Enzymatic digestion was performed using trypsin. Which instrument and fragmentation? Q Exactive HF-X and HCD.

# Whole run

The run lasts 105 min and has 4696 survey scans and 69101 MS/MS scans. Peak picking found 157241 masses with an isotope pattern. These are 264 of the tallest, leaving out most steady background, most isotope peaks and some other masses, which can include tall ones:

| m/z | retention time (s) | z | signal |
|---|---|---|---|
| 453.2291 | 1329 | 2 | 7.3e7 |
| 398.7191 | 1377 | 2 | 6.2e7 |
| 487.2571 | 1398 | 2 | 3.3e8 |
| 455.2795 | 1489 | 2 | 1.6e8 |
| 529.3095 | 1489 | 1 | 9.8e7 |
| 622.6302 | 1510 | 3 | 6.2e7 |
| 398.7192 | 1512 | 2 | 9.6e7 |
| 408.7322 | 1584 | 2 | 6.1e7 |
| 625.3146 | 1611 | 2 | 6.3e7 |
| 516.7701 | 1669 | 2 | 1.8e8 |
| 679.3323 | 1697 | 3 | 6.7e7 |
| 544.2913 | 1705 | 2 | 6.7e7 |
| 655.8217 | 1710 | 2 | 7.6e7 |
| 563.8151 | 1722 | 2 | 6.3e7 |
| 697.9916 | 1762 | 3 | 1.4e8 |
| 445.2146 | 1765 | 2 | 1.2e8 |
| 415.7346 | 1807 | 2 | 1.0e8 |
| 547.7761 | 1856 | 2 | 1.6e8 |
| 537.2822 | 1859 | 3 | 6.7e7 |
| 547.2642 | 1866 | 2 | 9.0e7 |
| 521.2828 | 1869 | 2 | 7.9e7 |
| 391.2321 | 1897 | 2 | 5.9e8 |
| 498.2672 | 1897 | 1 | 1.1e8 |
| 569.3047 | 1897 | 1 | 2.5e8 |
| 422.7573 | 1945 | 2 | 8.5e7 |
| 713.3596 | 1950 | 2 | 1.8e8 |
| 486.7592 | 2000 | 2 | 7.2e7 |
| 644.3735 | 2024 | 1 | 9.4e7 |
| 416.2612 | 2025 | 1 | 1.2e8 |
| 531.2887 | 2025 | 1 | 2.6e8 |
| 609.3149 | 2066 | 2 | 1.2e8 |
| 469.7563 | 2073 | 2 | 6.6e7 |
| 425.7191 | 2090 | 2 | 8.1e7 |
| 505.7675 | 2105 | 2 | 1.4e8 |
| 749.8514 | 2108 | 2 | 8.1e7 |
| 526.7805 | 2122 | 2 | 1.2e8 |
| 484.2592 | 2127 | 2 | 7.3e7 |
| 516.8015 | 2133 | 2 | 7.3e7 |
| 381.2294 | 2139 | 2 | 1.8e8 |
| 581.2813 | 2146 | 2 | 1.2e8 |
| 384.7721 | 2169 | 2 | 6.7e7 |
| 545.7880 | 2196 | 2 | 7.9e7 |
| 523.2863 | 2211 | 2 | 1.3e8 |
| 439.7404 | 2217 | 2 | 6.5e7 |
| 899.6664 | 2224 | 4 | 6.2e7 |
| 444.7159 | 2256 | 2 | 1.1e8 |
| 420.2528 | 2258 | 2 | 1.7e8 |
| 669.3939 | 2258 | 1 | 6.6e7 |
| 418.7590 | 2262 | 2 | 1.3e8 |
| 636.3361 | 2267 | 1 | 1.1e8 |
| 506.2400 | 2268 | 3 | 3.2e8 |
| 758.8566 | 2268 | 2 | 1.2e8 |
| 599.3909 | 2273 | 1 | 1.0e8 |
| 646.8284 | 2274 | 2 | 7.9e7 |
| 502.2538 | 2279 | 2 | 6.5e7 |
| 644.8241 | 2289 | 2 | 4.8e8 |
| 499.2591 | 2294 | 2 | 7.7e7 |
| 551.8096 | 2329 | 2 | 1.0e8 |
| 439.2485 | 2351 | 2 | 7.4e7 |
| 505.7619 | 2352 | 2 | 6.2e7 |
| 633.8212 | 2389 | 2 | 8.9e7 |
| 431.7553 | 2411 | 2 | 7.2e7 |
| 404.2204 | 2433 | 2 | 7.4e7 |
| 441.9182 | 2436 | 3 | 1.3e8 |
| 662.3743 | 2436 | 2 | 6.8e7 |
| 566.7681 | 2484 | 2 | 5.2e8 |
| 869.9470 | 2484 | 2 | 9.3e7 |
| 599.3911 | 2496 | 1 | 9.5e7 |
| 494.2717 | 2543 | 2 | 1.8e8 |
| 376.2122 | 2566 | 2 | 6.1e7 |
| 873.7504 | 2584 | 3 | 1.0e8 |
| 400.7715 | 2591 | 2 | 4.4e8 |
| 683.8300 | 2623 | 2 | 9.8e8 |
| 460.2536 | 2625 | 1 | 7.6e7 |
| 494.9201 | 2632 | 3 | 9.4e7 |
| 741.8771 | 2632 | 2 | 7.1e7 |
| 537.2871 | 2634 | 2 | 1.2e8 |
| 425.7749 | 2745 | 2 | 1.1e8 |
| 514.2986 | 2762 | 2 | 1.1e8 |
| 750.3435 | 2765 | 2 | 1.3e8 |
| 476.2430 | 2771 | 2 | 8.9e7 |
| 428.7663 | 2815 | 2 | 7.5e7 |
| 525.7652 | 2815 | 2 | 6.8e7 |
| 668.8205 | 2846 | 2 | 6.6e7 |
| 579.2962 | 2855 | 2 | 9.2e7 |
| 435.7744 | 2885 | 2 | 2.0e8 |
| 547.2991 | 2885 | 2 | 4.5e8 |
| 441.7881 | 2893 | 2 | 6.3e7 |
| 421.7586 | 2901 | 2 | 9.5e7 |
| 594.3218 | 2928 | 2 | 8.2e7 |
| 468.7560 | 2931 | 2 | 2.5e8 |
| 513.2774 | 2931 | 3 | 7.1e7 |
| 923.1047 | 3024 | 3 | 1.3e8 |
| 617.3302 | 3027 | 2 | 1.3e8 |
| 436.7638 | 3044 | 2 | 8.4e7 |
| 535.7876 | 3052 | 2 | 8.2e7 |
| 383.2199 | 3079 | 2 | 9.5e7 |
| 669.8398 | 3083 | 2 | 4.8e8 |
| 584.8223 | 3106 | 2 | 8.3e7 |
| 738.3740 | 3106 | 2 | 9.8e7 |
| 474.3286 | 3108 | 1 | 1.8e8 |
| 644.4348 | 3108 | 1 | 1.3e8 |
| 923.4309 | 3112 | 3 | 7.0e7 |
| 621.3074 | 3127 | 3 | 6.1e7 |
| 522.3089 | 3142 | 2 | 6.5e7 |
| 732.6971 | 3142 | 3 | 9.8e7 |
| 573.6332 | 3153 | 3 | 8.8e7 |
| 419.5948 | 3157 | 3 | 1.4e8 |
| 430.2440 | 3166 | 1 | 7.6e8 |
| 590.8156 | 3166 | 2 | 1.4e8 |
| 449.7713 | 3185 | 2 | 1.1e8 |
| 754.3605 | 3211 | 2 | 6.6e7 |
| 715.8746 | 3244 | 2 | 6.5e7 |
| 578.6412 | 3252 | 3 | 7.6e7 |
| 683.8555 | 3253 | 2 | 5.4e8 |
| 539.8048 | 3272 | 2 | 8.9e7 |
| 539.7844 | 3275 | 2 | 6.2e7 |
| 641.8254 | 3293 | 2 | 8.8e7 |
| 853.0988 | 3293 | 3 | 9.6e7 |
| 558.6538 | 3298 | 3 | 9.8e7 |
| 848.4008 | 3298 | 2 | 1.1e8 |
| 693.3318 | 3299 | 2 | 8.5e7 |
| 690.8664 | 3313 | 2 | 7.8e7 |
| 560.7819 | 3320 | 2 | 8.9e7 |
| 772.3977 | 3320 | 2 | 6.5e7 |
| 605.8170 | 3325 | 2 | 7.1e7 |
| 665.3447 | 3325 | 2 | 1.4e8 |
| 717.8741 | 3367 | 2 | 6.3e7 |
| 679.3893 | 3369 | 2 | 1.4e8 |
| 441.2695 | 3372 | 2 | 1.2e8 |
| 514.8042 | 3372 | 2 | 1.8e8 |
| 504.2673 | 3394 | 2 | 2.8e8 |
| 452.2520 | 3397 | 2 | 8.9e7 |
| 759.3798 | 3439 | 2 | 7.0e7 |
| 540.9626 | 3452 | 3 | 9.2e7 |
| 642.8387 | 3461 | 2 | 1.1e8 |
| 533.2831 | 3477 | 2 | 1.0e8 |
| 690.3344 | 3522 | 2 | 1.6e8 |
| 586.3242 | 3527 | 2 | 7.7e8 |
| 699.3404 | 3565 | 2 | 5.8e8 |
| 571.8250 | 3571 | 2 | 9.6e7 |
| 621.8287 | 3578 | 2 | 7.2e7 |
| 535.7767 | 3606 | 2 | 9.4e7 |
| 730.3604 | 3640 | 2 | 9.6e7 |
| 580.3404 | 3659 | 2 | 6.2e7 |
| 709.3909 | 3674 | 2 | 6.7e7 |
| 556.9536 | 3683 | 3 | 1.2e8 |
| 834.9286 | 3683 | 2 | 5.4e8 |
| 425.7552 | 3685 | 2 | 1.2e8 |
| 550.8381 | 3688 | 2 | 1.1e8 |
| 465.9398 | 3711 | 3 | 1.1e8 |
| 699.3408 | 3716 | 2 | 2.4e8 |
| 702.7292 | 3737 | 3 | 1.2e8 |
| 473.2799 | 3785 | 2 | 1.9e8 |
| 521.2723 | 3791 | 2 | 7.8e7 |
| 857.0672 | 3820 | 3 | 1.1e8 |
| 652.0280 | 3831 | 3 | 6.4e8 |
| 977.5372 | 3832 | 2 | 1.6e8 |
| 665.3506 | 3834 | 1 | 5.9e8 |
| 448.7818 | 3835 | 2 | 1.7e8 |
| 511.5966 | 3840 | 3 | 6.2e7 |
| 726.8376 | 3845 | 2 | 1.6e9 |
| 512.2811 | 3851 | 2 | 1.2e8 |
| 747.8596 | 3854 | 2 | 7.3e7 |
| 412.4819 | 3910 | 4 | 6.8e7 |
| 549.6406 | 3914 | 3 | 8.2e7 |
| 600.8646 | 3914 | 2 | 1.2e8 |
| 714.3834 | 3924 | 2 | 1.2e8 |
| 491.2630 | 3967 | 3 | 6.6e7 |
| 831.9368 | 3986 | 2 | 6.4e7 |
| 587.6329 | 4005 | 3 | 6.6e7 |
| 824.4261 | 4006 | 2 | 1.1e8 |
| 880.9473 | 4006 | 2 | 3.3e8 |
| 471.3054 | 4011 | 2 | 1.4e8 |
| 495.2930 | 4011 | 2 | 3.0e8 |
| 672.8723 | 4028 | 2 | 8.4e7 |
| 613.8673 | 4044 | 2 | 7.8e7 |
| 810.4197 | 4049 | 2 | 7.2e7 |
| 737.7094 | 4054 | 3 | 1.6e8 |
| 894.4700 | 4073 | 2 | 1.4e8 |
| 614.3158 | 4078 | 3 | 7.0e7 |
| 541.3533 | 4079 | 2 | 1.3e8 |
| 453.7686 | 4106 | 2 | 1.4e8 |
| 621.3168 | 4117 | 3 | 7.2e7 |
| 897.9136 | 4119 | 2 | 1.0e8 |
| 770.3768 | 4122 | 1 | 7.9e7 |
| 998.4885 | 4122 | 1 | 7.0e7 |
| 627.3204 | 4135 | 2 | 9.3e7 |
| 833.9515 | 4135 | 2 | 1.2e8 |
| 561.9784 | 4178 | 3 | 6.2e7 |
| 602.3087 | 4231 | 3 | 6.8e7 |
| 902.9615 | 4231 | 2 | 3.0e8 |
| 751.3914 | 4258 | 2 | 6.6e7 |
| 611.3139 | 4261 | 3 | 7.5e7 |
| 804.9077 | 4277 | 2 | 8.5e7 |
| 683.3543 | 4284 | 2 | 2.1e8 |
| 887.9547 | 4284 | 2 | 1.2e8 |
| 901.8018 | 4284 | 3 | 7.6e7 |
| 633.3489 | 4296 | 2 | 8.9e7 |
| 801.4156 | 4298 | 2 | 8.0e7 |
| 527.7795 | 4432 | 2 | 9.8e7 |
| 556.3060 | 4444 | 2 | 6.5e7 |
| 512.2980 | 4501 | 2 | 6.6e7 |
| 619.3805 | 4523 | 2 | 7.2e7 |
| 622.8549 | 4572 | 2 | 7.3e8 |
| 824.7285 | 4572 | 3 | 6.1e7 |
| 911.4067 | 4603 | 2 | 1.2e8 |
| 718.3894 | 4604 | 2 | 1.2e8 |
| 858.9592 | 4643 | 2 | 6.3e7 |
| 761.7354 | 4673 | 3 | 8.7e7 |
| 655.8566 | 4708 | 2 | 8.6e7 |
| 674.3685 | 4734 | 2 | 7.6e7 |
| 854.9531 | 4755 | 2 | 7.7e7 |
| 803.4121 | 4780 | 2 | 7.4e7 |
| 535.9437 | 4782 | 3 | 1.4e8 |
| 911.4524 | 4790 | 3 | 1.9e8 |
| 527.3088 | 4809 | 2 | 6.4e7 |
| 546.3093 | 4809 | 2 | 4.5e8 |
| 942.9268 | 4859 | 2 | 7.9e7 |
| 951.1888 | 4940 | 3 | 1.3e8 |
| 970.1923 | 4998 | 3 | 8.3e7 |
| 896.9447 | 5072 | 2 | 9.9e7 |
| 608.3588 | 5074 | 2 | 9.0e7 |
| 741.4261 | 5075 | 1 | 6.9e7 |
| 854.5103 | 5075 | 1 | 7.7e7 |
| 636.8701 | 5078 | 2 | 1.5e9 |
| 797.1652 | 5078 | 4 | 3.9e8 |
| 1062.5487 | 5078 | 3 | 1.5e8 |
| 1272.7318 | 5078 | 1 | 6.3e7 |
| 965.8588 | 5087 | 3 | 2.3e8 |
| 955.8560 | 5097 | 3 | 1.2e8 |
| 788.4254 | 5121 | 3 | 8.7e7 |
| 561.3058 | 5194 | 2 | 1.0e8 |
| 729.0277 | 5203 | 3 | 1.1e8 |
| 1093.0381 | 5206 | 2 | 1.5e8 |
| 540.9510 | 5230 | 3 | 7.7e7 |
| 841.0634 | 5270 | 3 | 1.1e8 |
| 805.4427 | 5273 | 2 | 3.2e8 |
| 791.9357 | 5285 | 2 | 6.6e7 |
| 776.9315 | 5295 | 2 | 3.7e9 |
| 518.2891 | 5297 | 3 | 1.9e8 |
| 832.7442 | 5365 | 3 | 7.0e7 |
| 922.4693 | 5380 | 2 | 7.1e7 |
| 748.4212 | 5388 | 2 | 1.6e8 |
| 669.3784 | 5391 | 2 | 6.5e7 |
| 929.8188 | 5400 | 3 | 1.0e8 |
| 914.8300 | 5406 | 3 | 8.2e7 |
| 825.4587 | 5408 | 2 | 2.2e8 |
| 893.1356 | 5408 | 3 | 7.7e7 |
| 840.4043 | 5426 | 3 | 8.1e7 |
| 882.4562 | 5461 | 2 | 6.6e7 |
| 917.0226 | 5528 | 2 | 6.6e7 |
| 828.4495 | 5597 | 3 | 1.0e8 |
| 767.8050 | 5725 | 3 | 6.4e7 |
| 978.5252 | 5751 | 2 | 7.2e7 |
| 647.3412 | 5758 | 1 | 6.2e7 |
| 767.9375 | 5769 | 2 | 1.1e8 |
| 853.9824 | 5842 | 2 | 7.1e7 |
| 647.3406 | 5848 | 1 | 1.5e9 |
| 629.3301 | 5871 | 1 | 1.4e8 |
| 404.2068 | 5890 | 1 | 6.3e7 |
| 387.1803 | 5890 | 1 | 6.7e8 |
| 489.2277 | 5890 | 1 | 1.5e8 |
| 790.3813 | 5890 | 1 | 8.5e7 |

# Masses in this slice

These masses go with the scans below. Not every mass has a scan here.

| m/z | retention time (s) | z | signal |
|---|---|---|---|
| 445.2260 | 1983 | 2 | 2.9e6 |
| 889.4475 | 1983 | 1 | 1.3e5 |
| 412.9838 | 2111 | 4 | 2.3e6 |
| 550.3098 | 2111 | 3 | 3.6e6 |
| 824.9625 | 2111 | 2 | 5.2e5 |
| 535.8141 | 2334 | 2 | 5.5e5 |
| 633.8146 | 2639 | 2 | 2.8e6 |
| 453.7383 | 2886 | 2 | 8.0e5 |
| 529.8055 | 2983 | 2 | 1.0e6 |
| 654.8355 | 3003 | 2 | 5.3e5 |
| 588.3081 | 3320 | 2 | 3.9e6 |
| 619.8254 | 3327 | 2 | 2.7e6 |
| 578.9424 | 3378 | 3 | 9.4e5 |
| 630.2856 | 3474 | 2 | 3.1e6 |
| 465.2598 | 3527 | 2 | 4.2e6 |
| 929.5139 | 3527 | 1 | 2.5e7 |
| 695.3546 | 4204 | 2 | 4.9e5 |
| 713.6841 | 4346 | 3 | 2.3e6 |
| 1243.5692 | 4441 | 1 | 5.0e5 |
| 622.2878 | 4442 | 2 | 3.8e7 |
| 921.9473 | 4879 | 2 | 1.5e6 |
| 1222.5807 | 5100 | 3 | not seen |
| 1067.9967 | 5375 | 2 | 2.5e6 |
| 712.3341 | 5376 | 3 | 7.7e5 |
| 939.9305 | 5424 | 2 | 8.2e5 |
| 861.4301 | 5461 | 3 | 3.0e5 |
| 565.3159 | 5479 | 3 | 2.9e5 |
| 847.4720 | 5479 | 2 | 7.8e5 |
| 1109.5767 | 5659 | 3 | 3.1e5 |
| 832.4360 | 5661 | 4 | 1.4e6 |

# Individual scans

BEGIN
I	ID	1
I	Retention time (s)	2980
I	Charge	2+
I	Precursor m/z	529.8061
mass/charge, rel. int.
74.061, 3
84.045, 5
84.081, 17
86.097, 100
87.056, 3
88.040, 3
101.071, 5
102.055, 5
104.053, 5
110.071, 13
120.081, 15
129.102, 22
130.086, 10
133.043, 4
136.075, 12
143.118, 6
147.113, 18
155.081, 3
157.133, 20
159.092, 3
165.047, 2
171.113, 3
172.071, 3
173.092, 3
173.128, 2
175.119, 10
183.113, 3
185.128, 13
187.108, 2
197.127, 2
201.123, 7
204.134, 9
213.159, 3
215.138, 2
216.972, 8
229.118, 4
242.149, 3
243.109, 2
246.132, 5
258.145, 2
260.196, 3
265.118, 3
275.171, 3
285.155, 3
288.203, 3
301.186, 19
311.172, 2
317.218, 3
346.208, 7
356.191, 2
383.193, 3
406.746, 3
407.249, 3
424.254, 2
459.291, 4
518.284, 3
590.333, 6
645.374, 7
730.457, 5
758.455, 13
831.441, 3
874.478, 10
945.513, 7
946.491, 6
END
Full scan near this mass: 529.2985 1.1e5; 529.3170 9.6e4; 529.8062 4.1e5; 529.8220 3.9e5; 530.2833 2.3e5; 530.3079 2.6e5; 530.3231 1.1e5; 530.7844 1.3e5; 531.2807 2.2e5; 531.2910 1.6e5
Assignment: IAGNIMLAQK (very high, 99%)
Ions assigned: 84.05 Imm-Q-NH3, 84.08 Imm-K-NH3, 86.10 Imm-L/I, 87.06 Imm-N, 101.07 Imm-Q, 104.05 Imm-M, 129.10 y1-H2O, 130.09 y1-NH3, 147.11 y1, 157.13 a2, 172.07 internal-GN, 185.13 b2, 242.15 b3, 243.11 internal-AGN, 258.15 y2-NH3, 275.17 y2, 285.16 internal-GNI, 346.21 y3, 356.19 b4, 459.29 y4, 590.33 y5, 874.48 y8, 945.51 y9

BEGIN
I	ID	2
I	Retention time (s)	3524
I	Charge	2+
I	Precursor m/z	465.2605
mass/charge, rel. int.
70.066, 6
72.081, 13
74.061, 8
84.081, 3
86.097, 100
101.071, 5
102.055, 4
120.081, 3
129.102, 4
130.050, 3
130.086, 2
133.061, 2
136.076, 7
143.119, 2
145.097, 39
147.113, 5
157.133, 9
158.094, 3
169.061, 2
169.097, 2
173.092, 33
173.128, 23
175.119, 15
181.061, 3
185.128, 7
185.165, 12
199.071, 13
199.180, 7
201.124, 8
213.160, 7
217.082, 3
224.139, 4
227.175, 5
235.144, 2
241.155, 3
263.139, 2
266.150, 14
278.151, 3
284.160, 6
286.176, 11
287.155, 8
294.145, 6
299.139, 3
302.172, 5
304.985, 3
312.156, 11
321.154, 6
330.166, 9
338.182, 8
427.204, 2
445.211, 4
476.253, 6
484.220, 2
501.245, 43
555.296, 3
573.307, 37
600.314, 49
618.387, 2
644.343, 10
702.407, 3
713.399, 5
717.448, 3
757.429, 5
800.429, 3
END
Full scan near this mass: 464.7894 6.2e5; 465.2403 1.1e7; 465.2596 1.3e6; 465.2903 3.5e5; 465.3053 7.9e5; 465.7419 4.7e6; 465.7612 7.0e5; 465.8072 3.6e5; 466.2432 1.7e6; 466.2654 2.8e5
Assignment: TALAPPTMK (very high, 99%)
Ions assigned: 70.07 Imm-P, 74.06 a1, 84.08 Imm-K-NH3, 86.10 Imm-L/I, 129.10 y1-H2O, 130.09 y1-NH3, 145.10 a2, 147.11 y1, 157.13 internal-AL-CO, 169.10 internal-AP, 173.09 b2, 185.13 internal-AL, 266.15 internal-APP, 278.15 y2, 286.18 b3, 287.16 y5++, 427.20 internal-PPTM, 476.25 y4, 555.30 y5-H2O, 573.31 y5, 644.34 y6, 757.43 y7

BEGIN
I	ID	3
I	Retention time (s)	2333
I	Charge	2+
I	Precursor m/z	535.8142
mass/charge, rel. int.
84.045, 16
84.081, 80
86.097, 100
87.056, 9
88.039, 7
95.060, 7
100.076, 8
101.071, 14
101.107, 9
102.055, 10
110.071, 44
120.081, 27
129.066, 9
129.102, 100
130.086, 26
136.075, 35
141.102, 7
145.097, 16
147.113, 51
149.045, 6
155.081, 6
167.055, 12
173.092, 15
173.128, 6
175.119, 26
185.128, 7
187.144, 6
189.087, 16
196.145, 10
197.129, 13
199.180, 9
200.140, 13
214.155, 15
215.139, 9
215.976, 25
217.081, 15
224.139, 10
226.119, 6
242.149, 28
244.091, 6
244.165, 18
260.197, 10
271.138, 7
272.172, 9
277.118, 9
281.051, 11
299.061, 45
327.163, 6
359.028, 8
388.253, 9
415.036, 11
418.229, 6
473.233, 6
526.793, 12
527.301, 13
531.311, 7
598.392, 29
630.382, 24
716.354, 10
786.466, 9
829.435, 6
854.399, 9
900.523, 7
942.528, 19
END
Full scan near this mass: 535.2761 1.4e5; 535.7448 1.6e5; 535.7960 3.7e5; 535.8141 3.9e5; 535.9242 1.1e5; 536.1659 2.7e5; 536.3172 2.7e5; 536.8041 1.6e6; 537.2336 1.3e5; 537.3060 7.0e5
Assignment: KTQDPIAGLK (very high, 99%)
Ions assigned: 84.05 Imm-Q-NH3, 84.08 Imm-K-NH3, 86.10 Imm-L/I, 88.04 Imm-D, 101.07 Imm-Q, 101.11 a1, 129.10 y1-H2O, 130.09 y1-NH3, 147.11 y1, 242.15 internal-IAG, 260.20 y2, 388.25 y4, 473.23 b4, 527.30 parent-NH3++, 598.39 y6, 942.53 y9
Likely co-fragmented peptide: ATNGVVLAAEK, charge 2, m/z 536.81; its peaks: 173.09 b2, 418.23 y4, 531.31 y5, 630.38 y6, 786.47 y8

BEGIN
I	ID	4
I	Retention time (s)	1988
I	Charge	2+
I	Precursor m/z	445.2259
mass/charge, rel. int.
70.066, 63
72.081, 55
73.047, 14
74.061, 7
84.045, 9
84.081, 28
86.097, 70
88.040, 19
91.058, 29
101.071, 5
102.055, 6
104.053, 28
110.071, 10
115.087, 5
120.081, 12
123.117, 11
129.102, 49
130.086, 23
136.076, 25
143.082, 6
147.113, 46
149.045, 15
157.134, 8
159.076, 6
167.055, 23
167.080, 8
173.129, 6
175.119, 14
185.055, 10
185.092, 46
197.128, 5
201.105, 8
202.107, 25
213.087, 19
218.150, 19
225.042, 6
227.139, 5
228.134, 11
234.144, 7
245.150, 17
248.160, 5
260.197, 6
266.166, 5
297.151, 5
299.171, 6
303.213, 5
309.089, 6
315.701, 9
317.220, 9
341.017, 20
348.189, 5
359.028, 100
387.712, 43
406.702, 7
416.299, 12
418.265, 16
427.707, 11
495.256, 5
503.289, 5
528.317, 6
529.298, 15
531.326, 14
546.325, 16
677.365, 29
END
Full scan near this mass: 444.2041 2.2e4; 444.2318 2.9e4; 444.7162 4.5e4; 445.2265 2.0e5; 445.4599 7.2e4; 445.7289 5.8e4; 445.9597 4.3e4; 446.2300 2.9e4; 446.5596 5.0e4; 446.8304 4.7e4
Assignment: DPMQTGIK (very high, 99%)
Ions assigned: 70.07 Imm-P, 74.06 Imm-T, 84.05 Imm-Q-NH3, 84.08 Imm-K-NH3, 86.10 Imm-L/I, 88.04 a1, 101.07 Imm-Q, 104.05 Imm-M, 129.10 y1-H2O, 130.09 y1-NH3, 147.11 y1, 185.09 a2, 213.09 b2, 260.20 y2, 317.22 y3, 387.71 y7++, 418.27 y4, 528.32 y5-H2O, 529.30 y5-NH3, 546.33 y5, 677.37 y6

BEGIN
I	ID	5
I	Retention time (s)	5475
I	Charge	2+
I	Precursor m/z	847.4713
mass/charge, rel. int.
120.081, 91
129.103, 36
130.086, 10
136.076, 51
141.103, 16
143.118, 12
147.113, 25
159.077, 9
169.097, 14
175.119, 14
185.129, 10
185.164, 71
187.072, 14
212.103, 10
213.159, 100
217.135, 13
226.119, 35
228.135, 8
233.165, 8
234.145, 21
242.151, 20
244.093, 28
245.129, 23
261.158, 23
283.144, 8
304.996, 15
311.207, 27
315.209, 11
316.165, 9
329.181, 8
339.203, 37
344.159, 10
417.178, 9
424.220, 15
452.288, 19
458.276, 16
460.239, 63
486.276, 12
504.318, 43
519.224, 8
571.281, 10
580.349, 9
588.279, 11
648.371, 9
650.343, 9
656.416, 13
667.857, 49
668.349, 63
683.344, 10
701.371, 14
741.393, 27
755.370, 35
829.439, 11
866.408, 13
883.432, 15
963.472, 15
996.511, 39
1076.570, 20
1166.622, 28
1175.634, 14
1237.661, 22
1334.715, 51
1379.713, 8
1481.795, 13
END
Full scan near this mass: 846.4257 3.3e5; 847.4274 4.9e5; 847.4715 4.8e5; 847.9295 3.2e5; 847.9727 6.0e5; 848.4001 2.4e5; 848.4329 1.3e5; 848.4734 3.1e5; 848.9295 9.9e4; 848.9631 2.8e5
Assignment: IVFPAGILQSPFYNK (very high, 99%)
Ions assigned: 120.08 Imm-F, 129.10 y1-H2O, 130.09 y1-NH3, 136.08 Imm-Y, 141.10 internal-PA-CO, 147.11 y1, 169.10 internal-PA, 185.16 a2, 213.16 b2, 217.14 internal-FP-CO, 226.12 internal-PAG, 242.15 internal-LQ, 245.13 internal-FP, 261.16 y2, 316.17 internal-FPA, 329.18 internal-LQS, 339.20 internal-PAGI, 424.22 y3, 452.29 internal-PAGIL, 571.28 y4, 580.35 internal-PAGILQ, 667.86 y12++, 668.35 y5, 741.39 y13++, 755.37 y6, 866.41 y7-NH3, 883.43 y7, 996.51 y8, 1166.62 y10, 1237.66 y11, 1334.72 y12, 1481.80 y13

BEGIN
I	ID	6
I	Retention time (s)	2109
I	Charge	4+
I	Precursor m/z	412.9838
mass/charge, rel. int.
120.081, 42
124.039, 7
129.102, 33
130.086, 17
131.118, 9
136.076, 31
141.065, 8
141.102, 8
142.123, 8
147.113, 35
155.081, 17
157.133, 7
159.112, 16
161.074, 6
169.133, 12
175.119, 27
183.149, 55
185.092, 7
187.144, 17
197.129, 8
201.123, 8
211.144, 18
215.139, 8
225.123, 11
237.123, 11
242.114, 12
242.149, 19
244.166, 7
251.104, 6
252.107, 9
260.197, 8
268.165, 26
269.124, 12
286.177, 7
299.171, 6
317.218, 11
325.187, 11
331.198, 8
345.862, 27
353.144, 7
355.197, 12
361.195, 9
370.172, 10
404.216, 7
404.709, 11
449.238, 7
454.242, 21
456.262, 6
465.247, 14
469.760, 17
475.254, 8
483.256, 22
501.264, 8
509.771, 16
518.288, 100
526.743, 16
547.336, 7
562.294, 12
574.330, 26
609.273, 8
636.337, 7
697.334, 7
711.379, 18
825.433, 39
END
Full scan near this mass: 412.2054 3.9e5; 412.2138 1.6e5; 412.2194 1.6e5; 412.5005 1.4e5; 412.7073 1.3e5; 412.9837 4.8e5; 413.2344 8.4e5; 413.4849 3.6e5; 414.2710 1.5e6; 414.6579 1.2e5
Assignment: IQGTTIPINHSRPSK (very high, 99%)
Ions assigned: 129.10 y1-H2O, 130.09 y1-NH3, 147.11 y1, 225.12 b2-NH3, 242.15 b2, 299.17 b3, 325.19 internal-PIN, 331.20 y3, 345.86 y9+++, 404.22 y7-H2O++, 404.71 y7-NH3++, 469.76 y8++, 483.26 b5-H2O, 501.26 b5, 509.77 y9-NH3++, 518.29 y9++, 574.33 y5, 711.38 y6, 825.43 y7

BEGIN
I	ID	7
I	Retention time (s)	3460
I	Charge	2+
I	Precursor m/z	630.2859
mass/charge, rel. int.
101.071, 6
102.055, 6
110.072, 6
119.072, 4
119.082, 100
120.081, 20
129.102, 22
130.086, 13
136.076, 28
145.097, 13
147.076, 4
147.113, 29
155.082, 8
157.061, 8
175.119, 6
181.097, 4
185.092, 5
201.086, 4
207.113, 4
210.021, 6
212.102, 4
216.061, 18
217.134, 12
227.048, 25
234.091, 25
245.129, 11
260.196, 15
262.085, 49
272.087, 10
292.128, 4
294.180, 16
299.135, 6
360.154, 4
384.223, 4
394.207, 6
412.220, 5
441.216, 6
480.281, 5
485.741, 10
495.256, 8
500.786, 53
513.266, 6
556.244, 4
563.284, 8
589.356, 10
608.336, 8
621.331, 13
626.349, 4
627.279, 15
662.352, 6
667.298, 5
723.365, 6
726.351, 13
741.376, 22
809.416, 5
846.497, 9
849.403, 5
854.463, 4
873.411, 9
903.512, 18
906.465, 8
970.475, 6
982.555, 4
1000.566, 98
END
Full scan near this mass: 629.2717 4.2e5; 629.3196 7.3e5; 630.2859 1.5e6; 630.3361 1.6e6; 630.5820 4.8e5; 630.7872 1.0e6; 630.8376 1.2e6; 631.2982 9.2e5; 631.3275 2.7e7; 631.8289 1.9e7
Assignment: SSDPFVADM(+15.99)FK (very high, 99%)
Ions assigned: 120.08 Imm-F, 129.10 y1-H2O, 130.09 y1-NH3, 147.08 a2, 147.11 y1, 157.06 b2-H2O, 272.09 b3-H2O, 294.18 y2, 441.22 y3, 485.74 y8++, 556.24 y4, 563.28 y5-CH4SO, 627.28 y5, 662.35 y6-CH4SO, 726.35 y6, 809.42 y7-CH4SO, 873.41 y7, 906.47 y8-CH4SO, 970.48 y8

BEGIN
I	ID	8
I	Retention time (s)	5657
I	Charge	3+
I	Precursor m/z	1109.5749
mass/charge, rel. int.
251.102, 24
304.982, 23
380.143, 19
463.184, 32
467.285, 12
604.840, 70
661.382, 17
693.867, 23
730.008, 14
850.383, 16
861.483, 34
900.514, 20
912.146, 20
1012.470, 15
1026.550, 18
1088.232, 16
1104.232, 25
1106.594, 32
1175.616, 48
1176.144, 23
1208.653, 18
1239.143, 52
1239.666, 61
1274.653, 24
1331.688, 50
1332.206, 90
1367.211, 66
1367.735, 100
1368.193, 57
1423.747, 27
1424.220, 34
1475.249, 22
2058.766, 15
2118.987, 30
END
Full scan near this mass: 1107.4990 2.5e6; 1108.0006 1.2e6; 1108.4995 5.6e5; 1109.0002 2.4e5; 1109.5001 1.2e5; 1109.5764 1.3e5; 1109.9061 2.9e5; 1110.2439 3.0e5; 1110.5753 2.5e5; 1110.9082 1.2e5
Assignment: SYETLANAGAHYVIDSIAELPPVIEDINRR (high, 90%)
Ions assigned: 251.10 b2, 380.14 b3, 463.18 b4-H2O, 604.84 y10++, 661.38 y11++, 850.38 b8, 861.48 y15++, 1106.59 y19++, 1208.65 y10, 1239.14 y22++, 1274.65 y23++, 1331.69 y24++, 1367.21 y25++, 1423.75 y26++, 2118.99 b20

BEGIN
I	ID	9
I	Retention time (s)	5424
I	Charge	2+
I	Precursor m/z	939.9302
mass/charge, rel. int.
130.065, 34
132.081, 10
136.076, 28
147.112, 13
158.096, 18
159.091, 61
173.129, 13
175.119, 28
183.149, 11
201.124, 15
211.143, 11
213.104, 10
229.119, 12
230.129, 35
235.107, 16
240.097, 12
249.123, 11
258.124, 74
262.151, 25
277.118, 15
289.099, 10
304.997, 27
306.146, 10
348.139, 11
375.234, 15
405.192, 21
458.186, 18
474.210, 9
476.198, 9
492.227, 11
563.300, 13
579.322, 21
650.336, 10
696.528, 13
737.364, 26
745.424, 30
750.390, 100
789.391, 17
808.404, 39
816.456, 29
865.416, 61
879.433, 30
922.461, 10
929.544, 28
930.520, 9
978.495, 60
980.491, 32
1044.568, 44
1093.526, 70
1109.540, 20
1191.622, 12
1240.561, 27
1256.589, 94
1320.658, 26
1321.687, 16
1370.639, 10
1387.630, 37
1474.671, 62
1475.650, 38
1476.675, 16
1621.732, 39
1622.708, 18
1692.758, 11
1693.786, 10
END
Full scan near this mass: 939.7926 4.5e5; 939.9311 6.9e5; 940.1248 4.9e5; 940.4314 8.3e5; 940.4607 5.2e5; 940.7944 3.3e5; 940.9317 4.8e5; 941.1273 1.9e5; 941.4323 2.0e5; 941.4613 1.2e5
Assignment: WAFSMYDLDGNGFISR (very high, 99%)
Ions assigned: 136.08 Imm-Y, 159.09 Imm-W, 173.13 internal-IS-CO, 175.12 y1, 201.12 internal-IS, 229.12 internal-DL, 230.13 a2, 235.11 internal-FS, 258.12 b2, 262.15 y2, 306.15 internal-AFS, 375.23 y3, 405.19 b3, 474.21 b4-H2O, 492.23 b4, 579.32 y5, 750.39 y7, 865.42 y8, 978.50 y9, 1093.53 y10, 1256.59 y11, 1387.63 y12, 1474.67 y13, 1621.73 y14, 1692.76 y15

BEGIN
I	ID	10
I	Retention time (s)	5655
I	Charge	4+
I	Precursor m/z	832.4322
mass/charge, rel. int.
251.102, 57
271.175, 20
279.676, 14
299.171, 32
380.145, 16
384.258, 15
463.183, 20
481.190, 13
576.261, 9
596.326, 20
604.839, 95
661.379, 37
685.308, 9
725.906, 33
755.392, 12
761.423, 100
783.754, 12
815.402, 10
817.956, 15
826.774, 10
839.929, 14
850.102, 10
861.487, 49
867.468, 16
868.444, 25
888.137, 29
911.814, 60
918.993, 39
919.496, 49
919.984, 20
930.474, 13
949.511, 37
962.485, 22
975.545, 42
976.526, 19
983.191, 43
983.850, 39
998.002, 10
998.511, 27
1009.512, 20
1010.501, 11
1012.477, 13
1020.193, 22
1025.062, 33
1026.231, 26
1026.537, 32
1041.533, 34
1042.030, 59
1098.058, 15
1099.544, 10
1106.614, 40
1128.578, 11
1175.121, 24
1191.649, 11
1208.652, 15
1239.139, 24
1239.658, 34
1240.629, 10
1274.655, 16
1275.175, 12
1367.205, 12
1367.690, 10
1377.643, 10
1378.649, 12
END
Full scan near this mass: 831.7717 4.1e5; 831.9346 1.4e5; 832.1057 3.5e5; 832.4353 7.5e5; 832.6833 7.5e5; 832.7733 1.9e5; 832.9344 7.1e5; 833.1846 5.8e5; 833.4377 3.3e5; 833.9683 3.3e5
The same neutral mass as scan 8, in a different charge state and at about the same time. The peaks in common include that scan's y10, y10++, y11++, y15++, y19++, y22++, y23++ and y25++.
Assignment: SYETLANAGAHYVIDSIAELPPVIEDINRR (very high, 99%)
Ions assigned: 251.10 b2, 279.68 y4++, 299.17 internal-LAN, 380.15 b3, 463.18 b4-H2O, 481.19 b4, 576.26 b5-H2O, 596.33 y10-NH3++, 604.84 y10++, 661.38 y11++, 725.91 y12++, 761.42 y13++, 783.75 y20+++, 817.96 y14++, 861.49 y15++, 888.14 y24+++, 911.81 y25+++, 918.99 y16++, 919.50 y16++ isotope, 949.51 y26+++, 975.55 y17++, 983.19 y27+++, 1025.06 y18++, 1099.54 b21-H2O++, 1106.61 y19++, 1175.12 y20++, 1191.65 y10-NH3, 1208.65 y10, 1239.14 y22++, 1274.66 y23++, 1367.21 y25++, 1377.64 b13, 1378.65 b13 isotope

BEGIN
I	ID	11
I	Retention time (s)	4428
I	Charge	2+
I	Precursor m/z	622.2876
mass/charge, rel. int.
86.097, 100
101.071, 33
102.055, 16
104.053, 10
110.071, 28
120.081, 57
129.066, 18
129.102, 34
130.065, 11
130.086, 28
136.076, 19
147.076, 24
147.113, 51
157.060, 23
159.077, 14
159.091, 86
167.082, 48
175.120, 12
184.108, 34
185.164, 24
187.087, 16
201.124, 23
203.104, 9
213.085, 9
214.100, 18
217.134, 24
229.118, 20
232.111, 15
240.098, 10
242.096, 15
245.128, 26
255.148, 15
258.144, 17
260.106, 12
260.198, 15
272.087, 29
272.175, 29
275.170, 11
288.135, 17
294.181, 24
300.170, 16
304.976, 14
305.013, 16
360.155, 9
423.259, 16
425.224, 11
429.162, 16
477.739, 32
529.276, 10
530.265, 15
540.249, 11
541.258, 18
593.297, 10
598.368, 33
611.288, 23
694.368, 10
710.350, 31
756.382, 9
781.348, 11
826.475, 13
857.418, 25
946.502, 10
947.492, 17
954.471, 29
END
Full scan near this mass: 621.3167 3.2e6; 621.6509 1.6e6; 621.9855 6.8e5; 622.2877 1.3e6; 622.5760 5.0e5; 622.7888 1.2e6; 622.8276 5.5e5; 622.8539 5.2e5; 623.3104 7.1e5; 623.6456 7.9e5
Relative to scan 7, this peptide measures about 16.00 Da lighter. The peaks in common include that scan's y1 and y2. Shifted by that mass: that scan's y3 to 425.22, y4 to 540.25, y5 to 611.29, y6 to 710.35, y7 to 857.42.
Assignment: SSDPFVADMFK (very high, 99%)
Ions assigned: 104.05 Imm-M, 120.08 Imm-F, 129.10 y1-H2O, 130.09 y1-NH3, 147.08 a2, 147.11 y1, 157.06 b2-H2O, 272.09 b3-H2O, 294.18 y2, 360.16 internal-DPF, 425.22 y3, 477.74 y8++, 540.25 y4, 611.29 y5, 710.35 y6, 857.42 y7, 954.47 y8

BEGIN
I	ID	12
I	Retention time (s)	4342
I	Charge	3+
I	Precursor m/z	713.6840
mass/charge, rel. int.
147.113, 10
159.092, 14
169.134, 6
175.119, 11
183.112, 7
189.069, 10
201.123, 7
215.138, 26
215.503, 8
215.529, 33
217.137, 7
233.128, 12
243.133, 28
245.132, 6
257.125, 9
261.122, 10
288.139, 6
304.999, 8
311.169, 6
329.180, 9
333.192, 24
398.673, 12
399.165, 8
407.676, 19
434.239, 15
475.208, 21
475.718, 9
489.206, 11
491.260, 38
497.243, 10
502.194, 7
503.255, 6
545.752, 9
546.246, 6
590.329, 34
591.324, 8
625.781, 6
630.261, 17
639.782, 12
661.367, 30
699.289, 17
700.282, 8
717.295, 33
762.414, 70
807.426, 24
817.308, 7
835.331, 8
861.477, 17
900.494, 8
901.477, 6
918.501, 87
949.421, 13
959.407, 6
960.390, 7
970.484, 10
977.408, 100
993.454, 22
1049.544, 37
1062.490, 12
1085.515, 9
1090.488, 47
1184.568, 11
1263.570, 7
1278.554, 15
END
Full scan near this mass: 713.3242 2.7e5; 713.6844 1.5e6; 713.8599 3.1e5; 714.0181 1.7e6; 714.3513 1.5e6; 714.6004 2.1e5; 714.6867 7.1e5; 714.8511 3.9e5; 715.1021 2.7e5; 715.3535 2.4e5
Assignment: NSYHGASPYIMGVTAVGTWK (very high, 99%)
Ions assigned: 147.11 y1, 159.09 Imm-W, 183.11 internal-VT-H2O, 189.07 internal-MG, 201.12 internal-VT, 217.14 internal-IM-CO, 233.13 internal-PY-CO, 245.13 internal-IM, 261.12 internal-PY, 288.14 internal-MGV, 329.18 internal-GVTA, 333.19 y2, 398.67 b8-H2O++, 399.17 b8-NH3++, 407.68 b8++, 434.24 y3, 489.21 b9++, 491.26 y4, 545.75 b10++, 590.33 y5, 630.26 b6, 639.78 b12++, 661.37 y6, 699.29 b7-H2O, 717.30 b7, 762.41 y7, 861.48 y8, 900.49 y9-H2O, 901.48 y9-NH3, 918.50 y9, 949.42 a9, 959.41 b9-H2O, 960.39 b9-NH3, 977.41 b9, 1049.54 y10, 1090.49 b10, 1278.55 b12

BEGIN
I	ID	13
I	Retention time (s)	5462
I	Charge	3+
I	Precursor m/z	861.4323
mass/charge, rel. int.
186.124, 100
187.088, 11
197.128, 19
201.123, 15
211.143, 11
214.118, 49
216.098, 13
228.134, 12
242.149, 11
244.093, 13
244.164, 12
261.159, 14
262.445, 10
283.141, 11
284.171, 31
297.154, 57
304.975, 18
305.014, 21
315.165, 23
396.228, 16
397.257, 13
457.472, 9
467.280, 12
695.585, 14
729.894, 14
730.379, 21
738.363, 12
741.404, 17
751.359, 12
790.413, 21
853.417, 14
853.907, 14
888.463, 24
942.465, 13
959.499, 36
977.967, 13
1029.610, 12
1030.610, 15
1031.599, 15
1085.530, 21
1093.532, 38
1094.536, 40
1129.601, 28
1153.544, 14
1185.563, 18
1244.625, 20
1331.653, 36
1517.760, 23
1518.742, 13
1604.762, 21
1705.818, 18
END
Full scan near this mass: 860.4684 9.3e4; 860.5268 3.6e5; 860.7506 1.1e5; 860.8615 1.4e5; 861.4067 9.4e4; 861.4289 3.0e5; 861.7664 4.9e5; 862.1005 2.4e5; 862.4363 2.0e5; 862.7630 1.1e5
Assignment: NVTVTNFTTSWSDGLAFC(+57.02)AIIHK (very high, 99%)
Ions assigned: 186.12 a2, 201.12 internal-VT, 214.12 b2, 216.10 internal-TN, 242.15 internal-GLA, 284.17 y2, 297.15 b3-H2O, 315.17 b3, 396.23 b4-H2O, 397.26 y3, 741.40 y6, 853.42 y15++, 888.46 y7, 942.47 y8-NH3, 959.50 y8, 1129.60 y10, 1244.63 y11, 1331.65 y12, 1517.76 y13, 1604.76 y14, 1705.82 y15

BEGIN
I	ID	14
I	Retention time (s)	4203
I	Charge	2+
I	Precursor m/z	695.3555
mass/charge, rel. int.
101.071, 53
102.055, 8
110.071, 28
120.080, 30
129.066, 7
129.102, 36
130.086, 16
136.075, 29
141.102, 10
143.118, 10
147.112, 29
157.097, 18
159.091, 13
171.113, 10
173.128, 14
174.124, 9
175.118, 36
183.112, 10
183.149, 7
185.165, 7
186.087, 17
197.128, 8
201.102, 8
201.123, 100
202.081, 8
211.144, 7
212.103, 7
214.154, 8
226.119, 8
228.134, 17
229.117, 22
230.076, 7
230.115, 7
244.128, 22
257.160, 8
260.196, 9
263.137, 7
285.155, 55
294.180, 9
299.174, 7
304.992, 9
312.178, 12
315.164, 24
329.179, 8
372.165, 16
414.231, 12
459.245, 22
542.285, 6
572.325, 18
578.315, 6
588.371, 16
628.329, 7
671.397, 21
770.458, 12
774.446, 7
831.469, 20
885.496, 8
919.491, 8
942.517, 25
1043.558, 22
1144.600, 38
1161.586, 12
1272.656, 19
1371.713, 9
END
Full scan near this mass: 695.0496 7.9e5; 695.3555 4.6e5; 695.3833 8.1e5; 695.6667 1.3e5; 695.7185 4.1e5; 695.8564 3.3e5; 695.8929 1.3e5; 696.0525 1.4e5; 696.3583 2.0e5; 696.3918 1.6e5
Assignment: DIDNTGWTQVLK (very high, 99%)
Ions assigned: 101.07 Imm-Q, 129.10 y1-H2O, 130.09 y1-NH3, 147.11 y1, 159.09 Imm-W, 201.12 a2, 229.12 b2, 260.20 y2, 329.18 internal-TQV, 588.37 y5, 774.45 y6, 831.47 y7, 1161.59 y10

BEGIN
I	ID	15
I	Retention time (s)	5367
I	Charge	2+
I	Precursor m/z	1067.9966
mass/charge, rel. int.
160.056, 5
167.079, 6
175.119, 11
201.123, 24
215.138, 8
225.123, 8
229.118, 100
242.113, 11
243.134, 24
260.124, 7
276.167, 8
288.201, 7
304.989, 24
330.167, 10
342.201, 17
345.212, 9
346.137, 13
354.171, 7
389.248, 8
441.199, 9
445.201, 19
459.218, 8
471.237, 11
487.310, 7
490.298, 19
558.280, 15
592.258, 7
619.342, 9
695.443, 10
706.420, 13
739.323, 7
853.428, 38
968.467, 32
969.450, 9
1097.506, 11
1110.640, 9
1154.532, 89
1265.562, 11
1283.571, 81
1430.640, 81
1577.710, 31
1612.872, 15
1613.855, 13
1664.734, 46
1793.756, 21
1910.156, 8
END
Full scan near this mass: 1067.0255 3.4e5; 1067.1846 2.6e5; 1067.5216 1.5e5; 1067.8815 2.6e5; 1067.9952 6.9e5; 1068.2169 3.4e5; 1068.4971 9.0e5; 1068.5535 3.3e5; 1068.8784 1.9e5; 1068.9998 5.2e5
Assignment: VEIESFFEGEDFSETLTR (very high, 99%)
Ions assigned: 175.12 y1, 201.12 a2, 215.14 internal-TL, 225.12 internal-EI-H2O, 229.12 b2, 243.13 internal-EI, 276.17 y2, 330.17 internal-IES, 342.20 b3, 389.25 y3, 471.24 b4, 490.30 y4, 558.28 b5, 619.34 y5, 853.43 y7, 968.47 y8, 1097.51 y9, 1154.53 y10, 1265.56 y11-H2O, 1283.57 y11, 1430.64 y12, 1577.71 y13, 1664.73 y14

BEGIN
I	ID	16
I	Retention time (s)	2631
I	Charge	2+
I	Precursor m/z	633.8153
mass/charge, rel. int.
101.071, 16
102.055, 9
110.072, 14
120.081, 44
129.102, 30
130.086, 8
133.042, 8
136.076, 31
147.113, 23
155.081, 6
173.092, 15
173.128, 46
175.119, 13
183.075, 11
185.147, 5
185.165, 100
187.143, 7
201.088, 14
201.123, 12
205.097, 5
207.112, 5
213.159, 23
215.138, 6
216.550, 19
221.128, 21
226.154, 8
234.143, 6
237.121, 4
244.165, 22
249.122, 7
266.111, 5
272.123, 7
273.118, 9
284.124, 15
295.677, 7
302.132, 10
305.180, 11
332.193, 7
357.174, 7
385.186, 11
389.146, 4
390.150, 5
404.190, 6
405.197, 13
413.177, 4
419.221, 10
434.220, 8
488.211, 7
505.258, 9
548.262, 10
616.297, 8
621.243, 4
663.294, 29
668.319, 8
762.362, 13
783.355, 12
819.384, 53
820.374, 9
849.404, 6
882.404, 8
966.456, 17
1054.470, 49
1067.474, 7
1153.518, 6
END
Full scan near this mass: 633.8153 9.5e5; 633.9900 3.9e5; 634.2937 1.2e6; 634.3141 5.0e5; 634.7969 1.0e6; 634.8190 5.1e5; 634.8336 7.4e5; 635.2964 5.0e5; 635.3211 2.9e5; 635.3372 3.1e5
Assignment: LVGDVDYEAASK (very high, 99%)
Ions assigned: 102.06 Imm-E, 129.10 y1-H2O, 130.09 y1-NH3, 136.08 Imm-Y, 147.11 y1, 185.17 a2, 213.16 b2, 234.14 y2, 272.12 internal-VGD, 305.18 y3, 505.26 y5, 668.32 y6, 762.36 b7, 783.36 y7, 882.40 y8, 1054.47 y10, 1153.52 y11

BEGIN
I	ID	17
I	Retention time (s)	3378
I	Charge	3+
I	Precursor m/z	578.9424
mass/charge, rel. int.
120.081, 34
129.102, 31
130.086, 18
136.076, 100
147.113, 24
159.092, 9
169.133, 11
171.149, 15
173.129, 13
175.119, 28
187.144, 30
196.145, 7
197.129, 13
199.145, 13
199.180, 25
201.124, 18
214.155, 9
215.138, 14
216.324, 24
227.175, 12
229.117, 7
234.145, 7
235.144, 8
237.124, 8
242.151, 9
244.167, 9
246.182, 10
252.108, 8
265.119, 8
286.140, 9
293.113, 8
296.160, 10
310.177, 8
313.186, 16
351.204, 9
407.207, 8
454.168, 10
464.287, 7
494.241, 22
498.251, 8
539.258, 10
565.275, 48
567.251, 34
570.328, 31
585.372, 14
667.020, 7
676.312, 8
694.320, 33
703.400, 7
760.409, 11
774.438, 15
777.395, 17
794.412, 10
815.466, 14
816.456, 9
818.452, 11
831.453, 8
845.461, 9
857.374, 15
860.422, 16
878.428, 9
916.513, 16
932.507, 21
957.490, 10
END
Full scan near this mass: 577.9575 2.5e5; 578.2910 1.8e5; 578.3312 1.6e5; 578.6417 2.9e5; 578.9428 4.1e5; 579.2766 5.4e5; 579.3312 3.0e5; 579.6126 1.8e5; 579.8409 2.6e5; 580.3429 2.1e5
Assignment: DSGGHLPLTYEASMTR (very high, 99%)
Ions assigned: 136.08 Imm-Y, 175.12 y1, 252.11 internal-GGH, 407.21 y3, 454.17 b5, 494.24 y4, 539.26 a6, 565.28 y5, 567.25 b6, 676.31 y6-H2O, 694.32 y6, 777.40 b8, 857.37 y7, 860.42 b9-H2O, 878.43 b9

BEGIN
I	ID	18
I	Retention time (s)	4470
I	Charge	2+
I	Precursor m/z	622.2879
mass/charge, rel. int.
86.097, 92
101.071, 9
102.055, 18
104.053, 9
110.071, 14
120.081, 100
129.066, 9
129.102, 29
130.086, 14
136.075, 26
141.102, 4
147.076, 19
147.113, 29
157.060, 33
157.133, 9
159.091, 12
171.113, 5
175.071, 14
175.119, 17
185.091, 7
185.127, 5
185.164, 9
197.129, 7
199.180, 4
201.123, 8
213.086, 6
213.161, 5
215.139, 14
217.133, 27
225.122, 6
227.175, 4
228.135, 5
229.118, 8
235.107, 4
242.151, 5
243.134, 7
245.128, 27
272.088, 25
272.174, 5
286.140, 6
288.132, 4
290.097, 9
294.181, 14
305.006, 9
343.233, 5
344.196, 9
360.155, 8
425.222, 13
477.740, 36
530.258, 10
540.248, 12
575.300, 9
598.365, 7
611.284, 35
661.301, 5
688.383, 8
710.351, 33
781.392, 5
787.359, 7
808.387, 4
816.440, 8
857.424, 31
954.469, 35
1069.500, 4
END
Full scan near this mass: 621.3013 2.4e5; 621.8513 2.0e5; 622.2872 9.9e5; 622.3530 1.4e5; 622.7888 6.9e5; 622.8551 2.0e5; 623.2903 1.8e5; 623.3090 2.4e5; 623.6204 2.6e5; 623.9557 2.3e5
Same precursor as scan 11. The peaks in common include that scan's y2, y3, y4, y5, y6, y7, y8 and y8++.
Assignment: SSDPFVADMFK (very high, 99%)
Ions assigned: 104.05 Imm-M, 120.08 Imm-F, 129.10 y1-H2O, 130.09 y1-NH3, 147.08 a2, 147.11 y1, 157.06 b2-H2O, 171.11 internal-VA, 175.07 b2, 185.09 internal-DP-CO, 213.09 internal-DP, 217.13 internal-PF-CO, 245.13 internal-PF, 272.09 b3-H2O, 286.14 internal-VAD, 290.10 b3, 294.18 y2, 344.20 internal-PFV, 360.16 internal-DPF, 425.22 y3, 477.74 y8++, 530.26 internal-PFVAD, 540.25 y4, 611.28 y5, 661.30 internal-PFVADM, 710.35 y6, 857.42 y7, 954.47 y8, 1069.50 y9

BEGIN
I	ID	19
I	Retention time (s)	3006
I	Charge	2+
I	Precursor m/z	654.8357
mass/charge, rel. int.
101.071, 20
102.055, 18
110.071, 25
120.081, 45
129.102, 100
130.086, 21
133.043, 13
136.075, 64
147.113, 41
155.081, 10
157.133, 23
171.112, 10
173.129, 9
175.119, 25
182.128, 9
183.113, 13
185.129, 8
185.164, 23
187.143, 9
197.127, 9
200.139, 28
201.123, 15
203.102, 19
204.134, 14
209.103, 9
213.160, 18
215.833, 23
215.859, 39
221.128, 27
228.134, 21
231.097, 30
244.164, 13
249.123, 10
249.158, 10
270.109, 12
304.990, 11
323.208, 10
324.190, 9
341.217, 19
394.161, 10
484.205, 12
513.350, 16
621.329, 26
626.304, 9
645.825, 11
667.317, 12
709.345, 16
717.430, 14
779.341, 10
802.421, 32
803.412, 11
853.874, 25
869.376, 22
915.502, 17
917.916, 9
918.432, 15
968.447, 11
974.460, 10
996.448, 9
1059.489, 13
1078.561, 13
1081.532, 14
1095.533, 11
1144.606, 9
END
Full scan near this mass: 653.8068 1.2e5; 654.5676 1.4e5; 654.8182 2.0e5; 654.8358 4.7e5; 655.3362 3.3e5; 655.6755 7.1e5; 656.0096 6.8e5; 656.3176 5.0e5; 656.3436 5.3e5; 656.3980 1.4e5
Assignment: QVLVC(+57.02)GYGEVGK (very high, 99%)
Ions assigned: 101.07 a1, 102.06 Imm-E, 129.10 y1-H2O, 130.09 y1-NH3, 133.04 Imm-C(cam), 136.08 Imm-Y, 147.11 y1, 200.14 a2, 204.13 y2, 228.13 b2, 323.21 b3-H2O, 324.19 b3-NH3, 341.22 b3, 645.83 parent-H2O++, 709.35 y7, 869.38 y8, 968.45 y9, 1081.53 y10

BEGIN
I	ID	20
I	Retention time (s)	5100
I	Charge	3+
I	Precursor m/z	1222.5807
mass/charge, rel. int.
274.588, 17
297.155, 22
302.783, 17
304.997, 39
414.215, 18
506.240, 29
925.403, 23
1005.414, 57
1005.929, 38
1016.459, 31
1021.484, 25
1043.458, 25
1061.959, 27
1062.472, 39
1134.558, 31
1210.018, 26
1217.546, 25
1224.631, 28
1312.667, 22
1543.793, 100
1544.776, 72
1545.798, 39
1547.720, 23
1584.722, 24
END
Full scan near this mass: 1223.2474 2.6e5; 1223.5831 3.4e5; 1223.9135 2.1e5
Assignment: not identified

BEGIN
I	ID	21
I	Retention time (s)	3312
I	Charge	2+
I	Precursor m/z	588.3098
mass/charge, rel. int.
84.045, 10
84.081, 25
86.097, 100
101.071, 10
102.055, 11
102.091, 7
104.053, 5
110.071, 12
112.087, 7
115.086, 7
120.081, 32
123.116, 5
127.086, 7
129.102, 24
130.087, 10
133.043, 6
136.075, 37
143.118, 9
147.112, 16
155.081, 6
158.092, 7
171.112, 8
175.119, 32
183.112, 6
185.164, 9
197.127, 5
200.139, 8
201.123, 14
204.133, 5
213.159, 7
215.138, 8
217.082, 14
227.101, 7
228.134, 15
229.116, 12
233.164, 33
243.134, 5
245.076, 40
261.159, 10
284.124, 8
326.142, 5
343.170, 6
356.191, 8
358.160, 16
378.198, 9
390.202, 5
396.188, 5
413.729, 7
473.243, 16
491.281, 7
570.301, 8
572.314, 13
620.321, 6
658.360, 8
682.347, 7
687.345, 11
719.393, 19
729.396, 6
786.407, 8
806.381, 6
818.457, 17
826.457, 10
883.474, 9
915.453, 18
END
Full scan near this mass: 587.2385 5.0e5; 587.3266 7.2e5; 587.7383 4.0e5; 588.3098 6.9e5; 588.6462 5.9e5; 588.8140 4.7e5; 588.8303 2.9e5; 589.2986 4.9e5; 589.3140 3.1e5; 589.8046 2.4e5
Assignment: DEIVVEISSGK (very high, 98%)
Ions assigned: 84.05 Imm-E-H2O, 84.08 Imm-K-NH3, 86.10 Imm-L/I, 102.06 Imm-E, 129.10 y1-H2O, 130.09 y1-NH3, 147.11 y1, 204.13 y2, 217.08 a2, 245.08 b2, 358.16 b3, 378.20 y4, 491.28 y5, 620.32 y6, 719.39 y7, 818.46 y8

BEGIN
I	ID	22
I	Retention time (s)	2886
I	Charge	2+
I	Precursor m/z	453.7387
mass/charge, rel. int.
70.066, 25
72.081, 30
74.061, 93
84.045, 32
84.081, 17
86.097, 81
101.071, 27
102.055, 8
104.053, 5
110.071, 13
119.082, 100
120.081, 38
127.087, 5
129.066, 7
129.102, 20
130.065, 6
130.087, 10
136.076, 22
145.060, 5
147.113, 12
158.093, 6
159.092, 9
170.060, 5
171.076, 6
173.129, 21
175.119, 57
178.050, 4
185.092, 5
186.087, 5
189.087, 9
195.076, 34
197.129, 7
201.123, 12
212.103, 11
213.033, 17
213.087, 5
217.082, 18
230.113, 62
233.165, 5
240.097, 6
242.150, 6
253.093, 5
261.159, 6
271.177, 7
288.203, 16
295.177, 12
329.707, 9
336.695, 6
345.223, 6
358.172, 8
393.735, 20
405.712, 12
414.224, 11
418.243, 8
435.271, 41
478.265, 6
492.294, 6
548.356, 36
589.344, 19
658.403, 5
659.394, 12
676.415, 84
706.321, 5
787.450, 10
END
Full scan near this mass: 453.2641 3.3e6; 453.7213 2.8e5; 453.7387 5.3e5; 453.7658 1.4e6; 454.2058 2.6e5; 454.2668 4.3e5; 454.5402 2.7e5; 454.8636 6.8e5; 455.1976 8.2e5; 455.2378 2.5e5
Assignment: TDTPFLGR (high, 95%)
Ions assigned: 70.07 Imm-P, 74.06 a1, 86.10 Imm-L/I, 120.08 Imm-F, 158.09 y1-NH3, 175.12 y1, 189.09 a2, 217.08 b2, 295.18 y5++, 336.70 y6-H2O++, 345.22 y3, 492.29 y4, 589.34 y5

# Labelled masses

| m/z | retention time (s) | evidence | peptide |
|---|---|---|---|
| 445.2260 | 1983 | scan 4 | DPMQTGIK |
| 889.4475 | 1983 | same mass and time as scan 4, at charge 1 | DPMQTGIK |
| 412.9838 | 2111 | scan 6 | IQGTTIPINHSRPSK |
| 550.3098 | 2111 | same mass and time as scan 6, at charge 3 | IQGTTIPINHSRPSK |
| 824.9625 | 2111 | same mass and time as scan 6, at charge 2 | IQGTTIPINHSRPSK |
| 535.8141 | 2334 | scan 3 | KTQDPIAGLK |
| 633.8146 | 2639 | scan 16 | LVGDVDYEAASK |
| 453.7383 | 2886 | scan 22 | TDTPFLGR |
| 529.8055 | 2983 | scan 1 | IAGNIMLAQK |
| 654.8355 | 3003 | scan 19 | QVLVC(+57.02)GYGEVGK |
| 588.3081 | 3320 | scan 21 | DEIVVEISSGK |
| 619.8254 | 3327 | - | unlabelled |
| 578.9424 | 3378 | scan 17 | DSGGHLPLTYEASMTR |
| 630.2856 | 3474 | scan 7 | SSDPFVADM(+15.99)FK |
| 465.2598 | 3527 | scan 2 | TALAPPTMK |
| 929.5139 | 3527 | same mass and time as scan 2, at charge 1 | TALAPPTMK |
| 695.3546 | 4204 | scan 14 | DIDNTGWTQVLK |
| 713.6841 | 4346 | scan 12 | NSYHGASPYIMGVTAVGTWK |
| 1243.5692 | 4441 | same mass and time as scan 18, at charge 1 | SSDPFVADMFK |
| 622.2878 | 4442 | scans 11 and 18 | SSDPFVADMFK |
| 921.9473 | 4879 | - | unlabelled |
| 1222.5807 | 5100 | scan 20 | unlabelled |
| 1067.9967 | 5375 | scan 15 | VEIESFFEGEDFSETLTR |
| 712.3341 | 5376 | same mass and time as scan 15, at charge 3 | VEIESFFEGEDFSETLTR |
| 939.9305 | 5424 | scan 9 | WAFSMYDLDGNGFISR |
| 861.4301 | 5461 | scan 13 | NVTVTNFTTSWSDGLAFC(+57.02)AIIHK |
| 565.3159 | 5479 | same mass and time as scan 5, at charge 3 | IVFPAGILQSPFYNK |
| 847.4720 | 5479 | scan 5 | IVFPAGILQSPFYNK |
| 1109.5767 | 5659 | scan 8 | SYETLANAGAHYVIDSIAELPPVIEDINRR |
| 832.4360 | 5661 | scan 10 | SYETLANAGAHYVIDSIAELPPVIEDINRR |